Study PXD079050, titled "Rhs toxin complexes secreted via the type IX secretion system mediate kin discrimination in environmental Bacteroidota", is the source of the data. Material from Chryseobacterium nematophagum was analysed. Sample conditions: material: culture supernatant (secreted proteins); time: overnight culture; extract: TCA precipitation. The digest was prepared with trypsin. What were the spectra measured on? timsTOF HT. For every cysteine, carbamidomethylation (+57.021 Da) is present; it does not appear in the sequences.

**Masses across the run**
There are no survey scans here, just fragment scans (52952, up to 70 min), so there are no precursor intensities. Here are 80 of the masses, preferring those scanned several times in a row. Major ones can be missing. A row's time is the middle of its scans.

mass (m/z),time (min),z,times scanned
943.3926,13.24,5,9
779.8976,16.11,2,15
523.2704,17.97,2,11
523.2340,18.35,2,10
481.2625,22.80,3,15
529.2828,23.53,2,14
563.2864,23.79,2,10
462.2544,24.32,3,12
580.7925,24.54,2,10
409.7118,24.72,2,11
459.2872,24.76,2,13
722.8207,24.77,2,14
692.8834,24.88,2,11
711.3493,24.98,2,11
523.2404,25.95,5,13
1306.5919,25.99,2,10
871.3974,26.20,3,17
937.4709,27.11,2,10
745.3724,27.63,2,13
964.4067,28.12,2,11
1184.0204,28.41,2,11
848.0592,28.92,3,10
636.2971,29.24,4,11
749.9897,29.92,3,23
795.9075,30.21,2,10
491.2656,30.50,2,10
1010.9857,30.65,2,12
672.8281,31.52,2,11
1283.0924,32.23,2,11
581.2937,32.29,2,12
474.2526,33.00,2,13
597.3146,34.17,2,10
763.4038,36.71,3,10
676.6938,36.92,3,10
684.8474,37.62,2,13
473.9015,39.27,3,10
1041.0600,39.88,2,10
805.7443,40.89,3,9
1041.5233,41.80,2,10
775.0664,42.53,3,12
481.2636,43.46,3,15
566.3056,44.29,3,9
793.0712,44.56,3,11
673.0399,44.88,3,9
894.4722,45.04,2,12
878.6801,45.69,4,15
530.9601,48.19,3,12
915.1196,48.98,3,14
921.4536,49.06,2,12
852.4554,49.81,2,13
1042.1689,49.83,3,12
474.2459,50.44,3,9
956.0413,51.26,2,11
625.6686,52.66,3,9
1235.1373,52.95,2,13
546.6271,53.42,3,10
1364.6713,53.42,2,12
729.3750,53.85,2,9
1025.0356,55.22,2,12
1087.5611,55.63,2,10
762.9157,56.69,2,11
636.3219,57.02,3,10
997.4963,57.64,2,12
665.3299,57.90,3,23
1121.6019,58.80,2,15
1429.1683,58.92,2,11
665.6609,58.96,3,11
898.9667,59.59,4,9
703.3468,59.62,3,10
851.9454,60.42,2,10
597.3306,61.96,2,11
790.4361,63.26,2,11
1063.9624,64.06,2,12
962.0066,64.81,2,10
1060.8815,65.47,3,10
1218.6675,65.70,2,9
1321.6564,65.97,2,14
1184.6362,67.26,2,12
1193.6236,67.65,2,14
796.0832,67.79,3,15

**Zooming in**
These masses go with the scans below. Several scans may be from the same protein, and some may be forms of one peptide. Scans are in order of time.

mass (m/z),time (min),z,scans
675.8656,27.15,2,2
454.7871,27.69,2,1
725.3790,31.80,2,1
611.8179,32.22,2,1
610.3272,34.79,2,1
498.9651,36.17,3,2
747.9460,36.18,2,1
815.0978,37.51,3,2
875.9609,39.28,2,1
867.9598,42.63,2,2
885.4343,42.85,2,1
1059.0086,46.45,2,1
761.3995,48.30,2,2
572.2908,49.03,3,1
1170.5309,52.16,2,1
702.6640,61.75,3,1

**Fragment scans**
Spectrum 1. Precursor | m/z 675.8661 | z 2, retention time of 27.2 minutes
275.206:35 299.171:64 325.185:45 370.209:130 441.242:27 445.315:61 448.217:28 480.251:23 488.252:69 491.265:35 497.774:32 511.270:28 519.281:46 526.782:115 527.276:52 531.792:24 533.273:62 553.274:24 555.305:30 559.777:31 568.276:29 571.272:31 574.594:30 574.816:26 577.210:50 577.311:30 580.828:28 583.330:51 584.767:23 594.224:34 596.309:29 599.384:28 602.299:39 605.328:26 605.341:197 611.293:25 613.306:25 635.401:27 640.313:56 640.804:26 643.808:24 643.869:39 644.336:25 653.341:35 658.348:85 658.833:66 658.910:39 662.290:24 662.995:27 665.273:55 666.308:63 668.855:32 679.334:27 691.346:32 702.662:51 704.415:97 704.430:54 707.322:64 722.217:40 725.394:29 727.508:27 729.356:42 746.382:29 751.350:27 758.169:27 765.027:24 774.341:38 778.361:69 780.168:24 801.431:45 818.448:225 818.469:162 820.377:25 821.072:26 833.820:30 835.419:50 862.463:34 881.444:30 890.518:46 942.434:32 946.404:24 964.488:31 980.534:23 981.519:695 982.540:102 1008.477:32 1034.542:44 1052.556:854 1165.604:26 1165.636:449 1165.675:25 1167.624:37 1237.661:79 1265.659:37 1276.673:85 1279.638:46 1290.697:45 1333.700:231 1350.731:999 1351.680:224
ID: GQIAYNVCGIKK
Estimated probability: 99%
Ions assigned: 275.206 [y(2)+], 299.171 [b(3)+], 370.209 [b(4)+], 445.315 [y(4)+], 448.217 [int. AYNV], 491.265 [y(8)++], 526.782 [y(9)++], 533.273 [b(5)+], 574.816 [y(10)-NH3++], 583.330 [y(10)++], 605.341 [y(5)+], 704.415 [y(6)+], 729.356 [b(7)-NH3+], 746.382 [b(7)+], 801.431 [y(7)-NH3+], 818.448 [y(7)+], 946.404 [b(9)-NH3+], 964.488 [y(8)-NH3+], 981.519 [y(8)+], 1052.556 [y(9)+], 1165.636 [y(10)+], 1276.673 [y(11)-NH3+]

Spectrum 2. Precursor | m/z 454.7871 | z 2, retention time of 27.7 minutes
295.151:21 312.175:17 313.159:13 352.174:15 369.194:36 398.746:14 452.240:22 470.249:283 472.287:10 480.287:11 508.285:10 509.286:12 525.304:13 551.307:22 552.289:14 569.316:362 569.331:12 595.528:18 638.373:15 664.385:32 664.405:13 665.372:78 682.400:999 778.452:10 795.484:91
ID: LILVTGHR
Estimated probability: 99%
Ions assigned: 295.151 [y(2)-NH3+], 312.175 [y(2)+], 352.174 [y(3)-NH3+], 452.240 [y(4)-H2O+], 470.249 [y(4)+], 551.307 [y(5)-H2O+], 552.289 [y(5)-NH3+], 569.316 [y(5)+], 664.385 [y(6)-H2O+], 665.372 [y(6)-NH3+], 682.400 [y(6)+], 778.452 [y(7)-NH3+], 795.484 [y(7)+]

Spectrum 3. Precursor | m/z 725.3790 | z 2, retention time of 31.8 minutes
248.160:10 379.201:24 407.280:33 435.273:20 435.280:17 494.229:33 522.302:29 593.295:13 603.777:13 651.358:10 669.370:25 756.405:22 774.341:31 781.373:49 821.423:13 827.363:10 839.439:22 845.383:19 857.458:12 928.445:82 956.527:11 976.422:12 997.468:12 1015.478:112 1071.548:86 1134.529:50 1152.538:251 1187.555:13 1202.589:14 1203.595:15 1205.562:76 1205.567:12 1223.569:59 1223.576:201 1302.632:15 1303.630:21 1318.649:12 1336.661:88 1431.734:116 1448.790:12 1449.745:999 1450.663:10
ID: IIAHSFSTVDMTK
Estimated probability: 99%
Ions assigned: 248.160 [y(2)+], 379.201 [y(3)+], 435.273 [b(4)+], 494.229 [y(4)+], 522.302 [b(5)+], 593.295 [y(5)+], 603.777 [y(11)-NH3++], 651.358 [b(6)-H2O+], 669.370 [b(6)+], 756.405 [b(7)+], 781.373 [y(7)+], 839.439 [b(8)-H2O+], 857.458 [b(8)+], 928.445 [y(8)+], 956.527 [b(9)+], 997.468 [y(9)-H2O+], 1015.478 [y(9)+], 1071.548 [b(10)+], 1134.529 [y(10)-H2O+], 1152.538 [y(10)+], 1202.589 [b(11)+], 1203.595 [b(11)+ isotope], 1205.562 [y(11)-H2O+], 1223.569 [y(11)+], 1303.630 [b(12)+], 1318.649 [y(12)-H2O+], 1336.661 [y(12)+], 1449.745 [parent+]

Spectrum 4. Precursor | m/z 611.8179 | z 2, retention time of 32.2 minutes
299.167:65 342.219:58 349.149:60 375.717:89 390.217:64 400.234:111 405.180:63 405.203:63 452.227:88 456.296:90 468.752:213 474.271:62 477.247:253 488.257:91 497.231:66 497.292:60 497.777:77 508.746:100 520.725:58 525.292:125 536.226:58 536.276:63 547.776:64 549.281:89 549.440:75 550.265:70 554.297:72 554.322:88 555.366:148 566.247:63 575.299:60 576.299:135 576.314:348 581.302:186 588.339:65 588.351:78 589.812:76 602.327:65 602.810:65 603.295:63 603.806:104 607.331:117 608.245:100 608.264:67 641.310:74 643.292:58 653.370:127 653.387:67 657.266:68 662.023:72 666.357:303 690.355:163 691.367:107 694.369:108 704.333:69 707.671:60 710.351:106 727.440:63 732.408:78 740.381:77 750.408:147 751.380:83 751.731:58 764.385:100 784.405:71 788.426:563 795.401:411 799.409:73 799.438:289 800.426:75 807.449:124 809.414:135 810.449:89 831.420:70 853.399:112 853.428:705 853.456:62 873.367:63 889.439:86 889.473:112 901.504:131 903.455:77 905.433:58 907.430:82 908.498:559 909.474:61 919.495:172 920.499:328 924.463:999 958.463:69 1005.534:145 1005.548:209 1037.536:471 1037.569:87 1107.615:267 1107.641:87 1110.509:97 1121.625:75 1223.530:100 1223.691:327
Against scan 1, this peptide measures about 128.10 Da lighter. Recurring here: scan 1's b(3)+. Moved by the same mass: that scan's y(5)+ to 477.247 (y(4)+ here), y(6)+ to 576.314 (y(5)+ here), y(7)+ to 690.355 (y(6)+ here), y(8)+ to 853.428 (y(7)+ here), y(9)+ to 924.463 (y(8)+ here).
ID: GQIAYNVCGIK
Estimated probability: 99%
Ions assigned: 299.167 [b(3)+], 349.149 [int. AYN], 477.247 [y(4)+], 576.314 [y(5)+], 602.810 [parent-H2O++], 603.295 [parent-NH3++], 690.355 [y(6)+], 853.428 [y(7)+], 907.430 [y(8)-NH3+], 924.463 [y(8)+], 1037.536 [y(9)+]

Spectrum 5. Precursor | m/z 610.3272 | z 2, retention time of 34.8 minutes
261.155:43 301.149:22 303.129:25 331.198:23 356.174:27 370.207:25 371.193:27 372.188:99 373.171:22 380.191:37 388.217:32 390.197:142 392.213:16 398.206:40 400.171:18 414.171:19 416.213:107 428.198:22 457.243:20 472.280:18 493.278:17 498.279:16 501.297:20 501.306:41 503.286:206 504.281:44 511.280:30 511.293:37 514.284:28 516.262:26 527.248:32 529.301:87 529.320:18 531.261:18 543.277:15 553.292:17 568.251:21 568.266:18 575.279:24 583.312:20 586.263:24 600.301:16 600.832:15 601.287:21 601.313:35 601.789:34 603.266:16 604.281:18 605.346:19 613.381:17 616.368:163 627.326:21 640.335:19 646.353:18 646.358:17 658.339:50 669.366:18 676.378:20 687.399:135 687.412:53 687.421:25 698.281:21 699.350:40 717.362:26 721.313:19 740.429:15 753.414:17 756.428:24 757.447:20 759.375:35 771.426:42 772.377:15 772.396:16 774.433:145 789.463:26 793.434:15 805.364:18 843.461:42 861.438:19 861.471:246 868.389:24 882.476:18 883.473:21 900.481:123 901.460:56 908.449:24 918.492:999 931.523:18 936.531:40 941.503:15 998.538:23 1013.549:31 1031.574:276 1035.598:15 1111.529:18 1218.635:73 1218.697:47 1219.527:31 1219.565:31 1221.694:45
ID: GMLGSSAIIENK
Estimated probability: 99%
Ions assigned: 261.155 [y(2)+], 303.129 [int. GSSA], 372.188 [y(3)-H2O+], 373.171 [y(3)-NH3+], 390.197 [y(3)+], 428.198 [b(5)-H2O+], 503.286 [y(4)+], 586.263 [b(7)-H2O+], 601.313 [parent-H2O++], 604.281 [b(7)+], 616.368 [y(5)+], 687.399 [y(6)+], 699.350 [b(8)-H2O+], 717.362 [b(8)+], 756.428 [y(7)-H2O+], 774.433 [y(7)+], 843.461 [y(8)-H2O+], 861.471 [y(8)+], 900.481 [y(9)-H2O+], 901.460 [y(9)-NH3+], 918.492 [y(9)+], 1013.549 [y(10)-H2O+], 1031.574 [y(10)+]

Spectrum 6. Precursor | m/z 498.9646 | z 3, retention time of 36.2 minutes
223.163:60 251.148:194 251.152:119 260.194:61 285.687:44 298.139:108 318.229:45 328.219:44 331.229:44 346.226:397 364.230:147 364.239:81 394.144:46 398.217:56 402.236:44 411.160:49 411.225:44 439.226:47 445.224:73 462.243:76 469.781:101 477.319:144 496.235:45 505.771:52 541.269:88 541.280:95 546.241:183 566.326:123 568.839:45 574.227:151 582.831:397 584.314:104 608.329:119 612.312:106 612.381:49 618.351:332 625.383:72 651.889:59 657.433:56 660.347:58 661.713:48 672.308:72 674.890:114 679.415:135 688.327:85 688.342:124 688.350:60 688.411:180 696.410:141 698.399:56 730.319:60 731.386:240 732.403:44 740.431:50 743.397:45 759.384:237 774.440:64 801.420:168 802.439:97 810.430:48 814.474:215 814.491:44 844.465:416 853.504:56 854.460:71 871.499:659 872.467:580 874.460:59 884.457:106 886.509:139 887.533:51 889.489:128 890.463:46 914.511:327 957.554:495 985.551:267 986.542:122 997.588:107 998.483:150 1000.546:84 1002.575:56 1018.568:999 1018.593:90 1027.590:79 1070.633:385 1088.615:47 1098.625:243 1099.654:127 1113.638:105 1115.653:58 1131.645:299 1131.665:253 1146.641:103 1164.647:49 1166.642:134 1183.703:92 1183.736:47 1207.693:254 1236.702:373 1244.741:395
ID: HLIIFGTRPEAIK
Estimated probability: 99%
Ions assigned: 251.152 [b(2)+], 260.194 [y(2)+], 298.139 [int. PEA], 331.229 [y(3)+], 346.226 [b(3)-H2O+], 364.230 [b(3)+], 411.225 [int. PEAI], 462.243 [int. FGTR], 469.781 [b(8)++], 477.319 [b(4)+], 566.326 [y(10)++], 582.831 [b(10)++], 618.351 [b(11)++], 674.890 [b(12)++], 679.415 [y(12)++], 696.410 [y(6)-NH3+], 814.474 [y(7)+], 853.504 [y(8)-H2O+], 854.460 [y(8)-NH3+], 871.499 [y(8)+], 1000.546 [y(9)-H2O+], 1018.568 [y(9)+], 1018.593 [b(9)-NH3+], 1113.638 [y(10)-H2O+], 1131.645 [y(10)+], 1146.641 [b(10)-H2O+], 1164.647 [b(10)+], 1244.741 [y(11)+]

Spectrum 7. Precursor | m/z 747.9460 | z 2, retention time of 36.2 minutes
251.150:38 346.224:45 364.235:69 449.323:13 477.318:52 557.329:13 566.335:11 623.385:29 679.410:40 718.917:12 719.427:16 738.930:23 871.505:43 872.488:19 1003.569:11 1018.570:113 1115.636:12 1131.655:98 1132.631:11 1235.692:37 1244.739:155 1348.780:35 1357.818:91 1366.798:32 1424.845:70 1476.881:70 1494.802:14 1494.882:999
The same neutral mass as scan 6, at another charge and at about the same time. Shared peaks include scan 6's b(3)+, b(4)+, y(8)+, y(9)+, y(10)+, y(10)++, y(11)+ and y(12)++.
ID: HLIIFGTRPEAIK
Estimated probability: 99%
Ions assigned: 251.150 [b(2)+], 346.224 [b(3)-H2O+], 364.235 [b(3)+], 449.323 [a(4)+], 477.318 [b(4)+], 557.329 [y(5)+], 566.335 [y(10)++], 679.410 [y(12)++], 738.930 [parent-H2O++], 871.505 [y(8)+], 1018.570 [y(9)+], 1131.655 [y(10)+], 1235.692 [b(11)+], 1244.739 [y(11)+], 1348.780 [b(12)+], 1357.818 [y(12)+], 1494.882 [parent+]

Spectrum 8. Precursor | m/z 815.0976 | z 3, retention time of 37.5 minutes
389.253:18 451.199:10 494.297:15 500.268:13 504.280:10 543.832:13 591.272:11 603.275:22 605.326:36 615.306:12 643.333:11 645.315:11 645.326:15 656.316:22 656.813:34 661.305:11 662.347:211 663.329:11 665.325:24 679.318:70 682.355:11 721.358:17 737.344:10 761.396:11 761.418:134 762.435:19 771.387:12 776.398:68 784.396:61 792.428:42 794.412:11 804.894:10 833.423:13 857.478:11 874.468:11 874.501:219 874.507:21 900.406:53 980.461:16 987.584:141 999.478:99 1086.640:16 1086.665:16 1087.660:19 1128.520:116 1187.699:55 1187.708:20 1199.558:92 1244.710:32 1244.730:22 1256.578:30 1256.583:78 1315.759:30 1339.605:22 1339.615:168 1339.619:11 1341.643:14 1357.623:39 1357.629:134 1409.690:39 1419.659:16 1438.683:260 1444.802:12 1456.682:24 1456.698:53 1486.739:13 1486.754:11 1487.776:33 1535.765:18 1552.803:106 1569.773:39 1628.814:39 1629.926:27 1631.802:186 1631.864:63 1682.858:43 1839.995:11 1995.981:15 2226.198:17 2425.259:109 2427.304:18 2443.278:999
ID: DTTERPEAVEAGTVILVGTDKNK
Estimated probability: 99%
Ions assigned: 389.253 [y(3)+], 494.297 [y(9)++], 504.280 [y(4)+], 543.832 [y(10)++], 591.272 [b(11)-H2O++], 603.275 [b(5)+], 605.326 [y(5)+], 645.315 [y(6)-NH3+], 662.347 [y(6)+], 679.318 [b(13)++], 761.418 [y(7)+], 833.423 [b(16)-NH3++], 857.478 [y(8)-NH3+], 874.501 [y(8)+], 900.406 [b(8)+], 987.584 [y(9)+], 999.478 [b(9)+], 1128.520 [b(10)+], 1187.699 [y(11)+], 1199.558 [b(11)+], 1244.730 [y(12)+], 1256.578 [b(12)+], 1315.759 [y(13)+], 1339.615 [b(13)-H2O+], 1357.623 [b(13)+], 1438.683 [b(14)-H2O+], 1444.802 [y(14)+], 1456.698 [b(14)+], 1569.773 [b(15)+], 1682.858 [b(16)+], 2443.278 [parent+]

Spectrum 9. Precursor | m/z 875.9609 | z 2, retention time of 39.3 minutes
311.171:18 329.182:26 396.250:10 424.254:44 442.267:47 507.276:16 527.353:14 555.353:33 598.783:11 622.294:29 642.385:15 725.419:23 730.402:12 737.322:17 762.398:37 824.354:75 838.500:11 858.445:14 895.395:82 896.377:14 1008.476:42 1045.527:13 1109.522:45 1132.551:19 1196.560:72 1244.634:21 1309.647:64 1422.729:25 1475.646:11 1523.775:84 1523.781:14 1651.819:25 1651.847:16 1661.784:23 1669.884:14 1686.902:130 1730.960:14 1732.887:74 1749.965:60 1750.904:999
ID: VQTILSTLASDDM(ox)KGR
Estimated probability: 99%
Ions assigned: 311.171 [b(3)-H2O+], 329.182 [b(3)+], 424.254 [b(4)-H2O+], 442.267 [b(4)+], 507.276 [y(4)+], 527.353 [a(5)+], 555.353 [b(5)+], 598.783 [y(11)++], 622.294 [y(5)+], 642.385 [b(6)+], 725.419 [b(7)-H2O+], 737.322 [y(6)+], 762.398 [y(14)++], 824.354 [y(7)+], 838.500 [b(8)-H2O+], 895.395 [y(8)+], 1008.476 [y(9)+], 1045.527 [y(10)-CH4SO+], 1109.522 [y(10)+], 1196.560 [y(11)+], 1244.634 [b(12)+], 1309.647 [y(12)+], 1422.729 [y(13)+], 1523.775 [y(14)+], 1651.819 [y(15)+], 1750.904 [parent+]

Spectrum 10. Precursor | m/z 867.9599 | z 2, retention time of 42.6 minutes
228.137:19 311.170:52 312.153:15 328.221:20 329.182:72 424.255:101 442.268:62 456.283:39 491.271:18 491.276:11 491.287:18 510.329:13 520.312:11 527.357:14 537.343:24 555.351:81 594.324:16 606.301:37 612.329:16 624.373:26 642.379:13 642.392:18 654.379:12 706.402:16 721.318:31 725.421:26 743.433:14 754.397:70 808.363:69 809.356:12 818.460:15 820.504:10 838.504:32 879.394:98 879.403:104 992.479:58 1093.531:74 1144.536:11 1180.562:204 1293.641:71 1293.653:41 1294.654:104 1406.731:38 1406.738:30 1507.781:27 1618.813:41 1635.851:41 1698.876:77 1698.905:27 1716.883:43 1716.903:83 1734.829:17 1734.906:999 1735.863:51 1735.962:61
Compared with scan 9, this peptide measures about 16.00 Da lighter. Recurring here: that scan's b(3)+, b(4)+, b(5)+ and b(6)+. Moved by the same mass: that scan's y(4)+ to 491.276, y(5)+ to 606.301, y(6)+ to 721.318, y(7)+ to 808.363, y(8)+ to 879.403.
ID: VQTILSTLASDDMKGR
Estimated probability: 99%
Ions assigned: 228.137 [b(2)+], 311.170 [b(3)-H2O+], 312.153 [b(3)-NH3+], 328.221 [int. TIL], 329.182 [b(3)+], 424.255 [b(4)-H2O+], 442.268 [b(4)+], 456.283 [int. QTIL], 491.276 [y(4)+], 527.357 [a(5)+], 537.343 [b(5)-H2O+], 555.351 [b(5)+], 606.301 [y(5)+], 624.373 [b(6)-H2O+], 642.379 [b(6)+], 721.318 [y(6)+], 725.421 [b(7)-H2O+], 743.433 [b(7)+], 754.397 [y(14)++], 808.363 [y(7)+], 838.504 [b(8)-H2O+], 879.403 [y(8)+], 992.479 [y(9)+], 1093.531 [y(10)+], 1180.562 [y(11)+], 1293.641 [y(12)+], 1294.654 [y(12)+ isotope], 1406.731 [y(13)+], 1507.781 [y(14)+], 1618.813 [y(15)-NH3+], 1635.851 [y(15)+], 1734.906 [parent+]

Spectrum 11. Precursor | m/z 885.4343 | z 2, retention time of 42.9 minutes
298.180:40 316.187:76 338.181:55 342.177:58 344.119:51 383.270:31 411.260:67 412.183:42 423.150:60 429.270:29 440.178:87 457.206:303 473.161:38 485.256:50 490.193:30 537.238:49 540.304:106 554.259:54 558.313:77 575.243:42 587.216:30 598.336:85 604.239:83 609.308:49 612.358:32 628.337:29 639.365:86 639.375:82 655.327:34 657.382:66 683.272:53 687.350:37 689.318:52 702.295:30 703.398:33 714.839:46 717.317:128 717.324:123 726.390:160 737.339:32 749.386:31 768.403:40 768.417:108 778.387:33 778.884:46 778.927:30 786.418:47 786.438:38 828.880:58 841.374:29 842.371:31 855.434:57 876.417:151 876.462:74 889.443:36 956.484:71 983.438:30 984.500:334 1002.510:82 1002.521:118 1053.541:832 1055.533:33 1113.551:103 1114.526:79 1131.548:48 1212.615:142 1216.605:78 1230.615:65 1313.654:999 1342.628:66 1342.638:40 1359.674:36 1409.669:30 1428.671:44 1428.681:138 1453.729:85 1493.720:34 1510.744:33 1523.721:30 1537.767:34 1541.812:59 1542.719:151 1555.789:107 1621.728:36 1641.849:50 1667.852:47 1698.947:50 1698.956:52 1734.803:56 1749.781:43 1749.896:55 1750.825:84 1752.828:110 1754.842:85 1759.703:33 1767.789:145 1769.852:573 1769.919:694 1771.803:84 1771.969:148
ID: INNDPYPTEQLFYR
Estimated probability: 99%
Ions assigned: 338.181 [y(2)+], 342.177 [b(3)+], 344.119 [int. NND], 440.178 [b(4)-NH3+], 457.206 [b(4)+], 485.256 [y(3)+], 490.193 [int. NDPY], 537.238 [b(5)-NH3+], 554.259 [b(5)+], 598.336 [y(4)+], 714.839 [y(11)++], 717.317 [b(6)+], 726.390 [y(5)+], 828.880 [y(13)++], 855.434 [y(6)+], 876.417 [parent-H2O++], 956.484 [y(7)+], 1053.541 [y(8)+], 1216.605 [y(9)+], 1313.654 [y(10)+], 1428.681 [y(11)+], 1542.719 [y(12)+], 1769.852 [parent+]

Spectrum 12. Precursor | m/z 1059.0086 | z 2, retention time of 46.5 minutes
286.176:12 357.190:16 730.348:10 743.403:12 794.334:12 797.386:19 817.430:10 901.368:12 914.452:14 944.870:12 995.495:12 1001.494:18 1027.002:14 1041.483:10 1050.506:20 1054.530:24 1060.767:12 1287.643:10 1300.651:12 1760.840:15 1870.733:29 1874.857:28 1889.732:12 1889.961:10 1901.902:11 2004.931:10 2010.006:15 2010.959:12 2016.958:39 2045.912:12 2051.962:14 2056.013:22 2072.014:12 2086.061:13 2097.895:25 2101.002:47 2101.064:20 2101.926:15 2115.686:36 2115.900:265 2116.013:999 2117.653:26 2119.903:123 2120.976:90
ID: NKNPEFSM(ox)VFIAFNGEEK
Estimated probability: 60%
Ions assigned: 357.190 [b(3)+], 730.348 [b(6)+], 1050.506 [parent-NH3++], 1054.530 [y(9)+], 1300.651 [y(11)+], 1760.840 [y(15)+], 1874.857 [y(16)+]

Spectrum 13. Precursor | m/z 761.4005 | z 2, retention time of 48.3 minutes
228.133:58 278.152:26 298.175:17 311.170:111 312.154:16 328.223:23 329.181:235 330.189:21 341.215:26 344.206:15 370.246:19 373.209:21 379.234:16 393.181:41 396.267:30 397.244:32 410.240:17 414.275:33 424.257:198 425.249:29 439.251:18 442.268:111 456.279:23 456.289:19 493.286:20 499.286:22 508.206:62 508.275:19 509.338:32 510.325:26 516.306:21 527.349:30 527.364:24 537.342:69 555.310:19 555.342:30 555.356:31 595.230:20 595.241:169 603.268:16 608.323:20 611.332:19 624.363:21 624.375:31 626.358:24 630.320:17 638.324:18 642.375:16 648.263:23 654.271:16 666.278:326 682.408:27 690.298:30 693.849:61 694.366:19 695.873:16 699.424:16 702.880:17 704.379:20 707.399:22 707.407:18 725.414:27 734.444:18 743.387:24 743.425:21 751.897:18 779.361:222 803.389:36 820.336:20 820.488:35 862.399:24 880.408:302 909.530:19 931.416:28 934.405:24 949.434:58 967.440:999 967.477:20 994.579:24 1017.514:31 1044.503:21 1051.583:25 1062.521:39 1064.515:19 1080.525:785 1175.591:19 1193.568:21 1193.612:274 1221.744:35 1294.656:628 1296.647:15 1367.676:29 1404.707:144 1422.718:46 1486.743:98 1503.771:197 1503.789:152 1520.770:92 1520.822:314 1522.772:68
Relative to scan 10, the neutral mass is about 213.12 Da lighter. Recurring here: that scan's b(2)+, b(3)+, b(4)+, b(5)+, b(6)+ and b(7)+. Moved by the same mass: scan 10's y(4)+ to 278.152 (y(2)+ here), y(5)+ to 393.181 (y(3)+ here), y(6)+ to 508.206 (y(4)+ here), y(7)+ to 595.241 (y(5)+ here), y(8)+ to 666.278 (y(6)+ here).
ID: VQTILSTLASDDMK
Estimated probability: 99%
Ions assigned: 228.133 [b(2)+], 278.152 [y(2)+], 311.170 [b(3)-H2O+], 312.154 [b(3)-NH3+], 328.223 [int. TIL], 329.181 [b(3)+], 373.209 [int. STLA], 393.181 [y(3)+], 414.275 [a(4)+], 424.257 [b(4)-H2O+], 442.268 [b(4)+], 456.279 [int. QTIL], 508.206 [y(4)+], 537.342 [b(5)-H2O+], 555.356 [b(5)+], 595.241 [y(5)+], 624.375 [b(6)-H2O+], 642.375 [b(6)+], 648.263 [y(6)-H2O+], 666.278 [y(6)+], 725.414 [b(7)-H2O+], 743.425 [b(7)+], 779.361 [y(7)+], 862.399 [y(8)-H2O+], 880.408 [y(8)+], 909.530 [b(9)-H2O+], 949.434 [y(9)-H2O+], 967.440 [y(9)+], 1062.521 [y(10)-H2O+], 1080.525 [y(10)+], 1175.591 [y(11)-H2O+], 1193.612 [y(11)+], 1294.656 [y(12)+], 1404.707 [y(13)-H2O+], 1422.718 [y(13)+]

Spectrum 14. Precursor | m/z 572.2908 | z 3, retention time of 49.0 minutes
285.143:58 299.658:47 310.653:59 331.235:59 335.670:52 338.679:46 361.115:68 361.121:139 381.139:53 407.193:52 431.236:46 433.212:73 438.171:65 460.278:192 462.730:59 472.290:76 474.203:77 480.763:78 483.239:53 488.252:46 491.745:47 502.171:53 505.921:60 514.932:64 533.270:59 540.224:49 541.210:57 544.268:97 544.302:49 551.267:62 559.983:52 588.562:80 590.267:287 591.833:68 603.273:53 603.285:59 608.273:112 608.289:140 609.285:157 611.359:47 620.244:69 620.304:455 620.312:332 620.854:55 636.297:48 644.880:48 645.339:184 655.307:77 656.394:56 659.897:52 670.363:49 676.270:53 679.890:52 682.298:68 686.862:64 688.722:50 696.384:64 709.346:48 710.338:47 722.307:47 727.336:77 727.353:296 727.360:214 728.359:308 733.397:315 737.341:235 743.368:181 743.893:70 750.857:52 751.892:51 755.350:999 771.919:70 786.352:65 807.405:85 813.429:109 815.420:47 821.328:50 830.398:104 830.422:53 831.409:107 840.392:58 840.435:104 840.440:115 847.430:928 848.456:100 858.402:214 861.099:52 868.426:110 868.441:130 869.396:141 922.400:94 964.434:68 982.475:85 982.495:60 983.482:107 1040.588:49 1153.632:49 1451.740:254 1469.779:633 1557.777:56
ID: ENHGLGFINICEALK
Estimated probability: 99%
Ions assigned: 310.653 [y(5)++], 331.235 [y(3)+], 361.115 [int. CEA], 438.171 [b(4)+], 460.278 [y(4)+], 474.203 [int. ICEA], 480.763 [y(8)++], 491.745 [b(9)++], 551.267 [b(5)+], 590.267 [b(6)-H2O+], 603.285 [y(5)-NH3+], 608.273 [b(6)+], 620.304 [y(5)+], 727.353 [a(7)+], 733.397 [y(6)+], 737.341 [b(7)-H2O+], 755.350 [b(7)+], 830.398 [y(7)-NH3+], 831.409 [y(7)-NH3+ isotope], 840.435 [a(8)+], 847.430 [y(7)+], 868.426 [b(8)+], 982.475 [b(9)+]

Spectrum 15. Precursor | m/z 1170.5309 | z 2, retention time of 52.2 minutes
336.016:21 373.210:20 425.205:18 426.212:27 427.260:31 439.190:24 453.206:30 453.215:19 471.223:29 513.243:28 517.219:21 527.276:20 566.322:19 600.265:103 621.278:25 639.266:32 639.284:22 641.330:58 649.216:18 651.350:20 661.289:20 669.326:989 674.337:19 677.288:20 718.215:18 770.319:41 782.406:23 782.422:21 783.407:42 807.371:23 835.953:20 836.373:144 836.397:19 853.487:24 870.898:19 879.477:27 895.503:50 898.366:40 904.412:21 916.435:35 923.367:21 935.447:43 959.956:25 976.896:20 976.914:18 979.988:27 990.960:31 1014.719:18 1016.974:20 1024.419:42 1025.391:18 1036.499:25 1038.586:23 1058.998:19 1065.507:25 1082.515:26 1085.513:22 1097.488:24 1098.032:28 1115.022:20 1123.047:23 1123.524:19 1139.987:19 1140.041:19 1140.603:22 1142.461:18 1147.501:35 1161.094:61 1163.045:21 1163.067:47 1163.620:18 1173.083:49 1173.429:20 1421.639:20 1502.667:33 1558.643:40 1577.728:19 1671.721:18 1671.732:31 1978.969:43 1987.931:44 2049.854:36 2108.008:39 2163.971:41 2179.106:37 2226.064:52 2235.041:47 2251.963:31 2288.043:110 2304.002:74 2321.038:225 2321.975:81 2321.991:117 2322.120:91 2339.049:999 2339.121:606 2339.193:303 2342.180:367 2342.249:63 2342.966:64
ID: ENNLEYCTGNSYLIPFDYK
Estimated probability: 99%
Ions assigned: 425.205 [y(3)+], 453.206 [b(4)-H2O+], 471.223 [b(4)+], 600.265 [b(5)+], 669.326 [y(5)+], 782.406 [y(6)+], 870.898 [y(14)++], 895.503 [y(7)+], 923.367 [b(7)+], 1024.419 [b(8)+], 1097.488 [y(18)-NH3++], 1558.643 [b(13)+], 1577.728 [y(13)+], 1671.732 [b(14)+]

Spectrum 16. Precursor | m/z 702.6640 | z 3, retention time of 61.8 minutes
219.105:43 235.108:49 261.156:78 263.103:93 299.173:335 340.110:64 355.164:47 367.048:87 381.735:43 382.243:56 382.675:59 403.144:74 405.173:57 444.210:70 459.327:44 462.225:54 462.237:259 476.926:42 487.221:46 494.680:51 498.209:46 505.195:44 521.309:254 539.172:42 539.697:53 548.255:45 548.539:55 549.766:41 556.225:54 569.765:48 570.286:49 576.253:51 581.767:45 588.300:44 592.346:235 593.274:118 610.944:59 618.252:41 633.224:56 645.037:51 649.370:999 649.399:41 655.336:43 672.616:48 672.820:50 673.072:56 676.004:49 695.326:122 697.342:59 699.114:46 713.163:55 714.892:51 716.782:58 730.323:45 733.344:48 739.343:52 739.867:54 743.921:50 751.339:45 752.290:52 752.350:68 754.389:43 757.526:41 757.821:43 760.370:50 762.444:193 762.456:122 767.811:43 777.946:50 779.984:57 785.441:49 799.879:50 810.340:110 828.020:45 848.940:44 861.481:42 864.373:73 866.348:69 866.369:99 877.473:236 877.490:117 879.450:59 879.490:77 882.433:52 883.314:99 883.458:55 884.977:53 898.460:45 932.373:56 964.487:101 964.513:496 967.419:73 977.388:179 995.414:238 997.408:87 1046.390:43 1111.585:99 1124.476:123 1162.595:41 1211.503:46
ID: NALYMTGDEFSDLGALFNK
Estimated probability: 99%
Ions assigned: 235.108 [int. FS], 261.156 [y(2)+], 299.173 [b(3)+], 381.735 [y(7)++], 403.144 [int. TGDE], 462.237 [b(4)+], 521.309 [y(4)+], 576.253 [b(5)-NH3+], 592.346 [y(5)+], 593.274 [b(5)+], 649.370 [y(6)+], 733.344 [b(7)-H2O+], 751.339 [b(7)+], 762.456 [y(7)+], 866.369 [b(8)+], 877.473 [y(8)+], 964.513 [y(9)+], 967.419 [a(9)+], 977.388 [b(9)-H2O+], 995.414 [b(9)+], 1111.585 [y(10)+], 1124.476 [b(10)-H2O+], 1211.503 [b(11)-H2O+]

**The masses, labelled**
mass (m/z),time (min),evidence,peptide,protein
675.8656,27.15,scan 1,GQIAYNVCGIKK,Peptidase M28 (A0A3M7LE16)
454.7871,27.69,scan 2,LILVTGHR,UDP-N-acetylglucosamine 2-epimerase (non-hydrolyzing) (A0A3M7LBQ0)
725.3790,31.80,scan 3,IIAHSFSTVDMTK,Peptidase M28 (A0A3M7LE16)
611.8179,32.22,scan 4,GQIAYNVCGIK,Peptidase M28 (A0A3M7LE16)
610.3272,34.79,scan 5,GMLGSSAIIENK,Peptidase M28 (A0A3M7LE16)
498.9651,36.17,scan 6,HLIIFGTRPEAIK,UDP-N-acetylglucosamine 2-epimerase (non-hydrolyzing) (A0A3M7LBQ0)
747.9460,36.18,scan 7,HLIIFGTRPEAIK,UDP-N-acetylglucosamine 2-epimerase (non-hydrolyzing) (A0A3M7LBQ0)
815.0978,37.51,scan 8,DTTERPEAVEAGTVILVGTDKNK,UDP-N-acetylglucosamine 2-epimerase (non-hydrolyzing) (A0A3M7LBQ0)
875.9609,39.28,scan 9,VQTILSTLASDDM(ox)KGR,Peptidase M28 (A0A3M7LE16)
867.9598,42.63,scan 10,VQTILSTLASDDMKGR,Peptidase M28 (A0A3M7LE16)
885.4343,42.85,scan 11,INNDPYPTEQLFYR,Peptidase M28 (A0A3M7LE16)
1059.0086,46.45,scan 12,NKNPEFSM(ox)VFIAFNGEEK (uncertain),"Peptidase M28 (A0A3M7LE16), if the peptide is right"
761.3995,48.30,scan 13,VQTILSTLASDDMK,Peptidase M28 (A0A3M7LE16)
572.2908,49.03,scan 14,ENHGLGFINICEALK,UDP-N-acetylglucosamine 2-epimerase (non-hydrolyzing) (A0A3M7LBQ0)
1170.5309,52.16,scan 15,ENNLEYCTGNSYLIPFDYK,Peptidase M28 (A0A3M7LE16)
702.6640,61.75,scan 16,NALYMTGDEFSDLGALFNK,Peptidase M28 (A0A3M7LE16)

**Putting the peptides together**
- Scans 1, 3, 4, 5, 9, 10, 11, 13, 15 and 16: 9 peptides of Peptidase M28 (D1632_03190, A0A3M7LE16). These scans cover residues 29-44, 64-94, 161-172, 199-217, 225-238 and 249-261 of its 310 residues. Scan 12 may belong here too.
- Scans 2, 6, 7, 8 and 14: 4 peptides of UDP-N-acetylglucosamine 2-epimerase (non-hydrolyzing) (D1632_06575, A0A3M7LBQ0). These scans cover residues 4-16, 206-213, 215-229 and 308-330 of its 372 residues.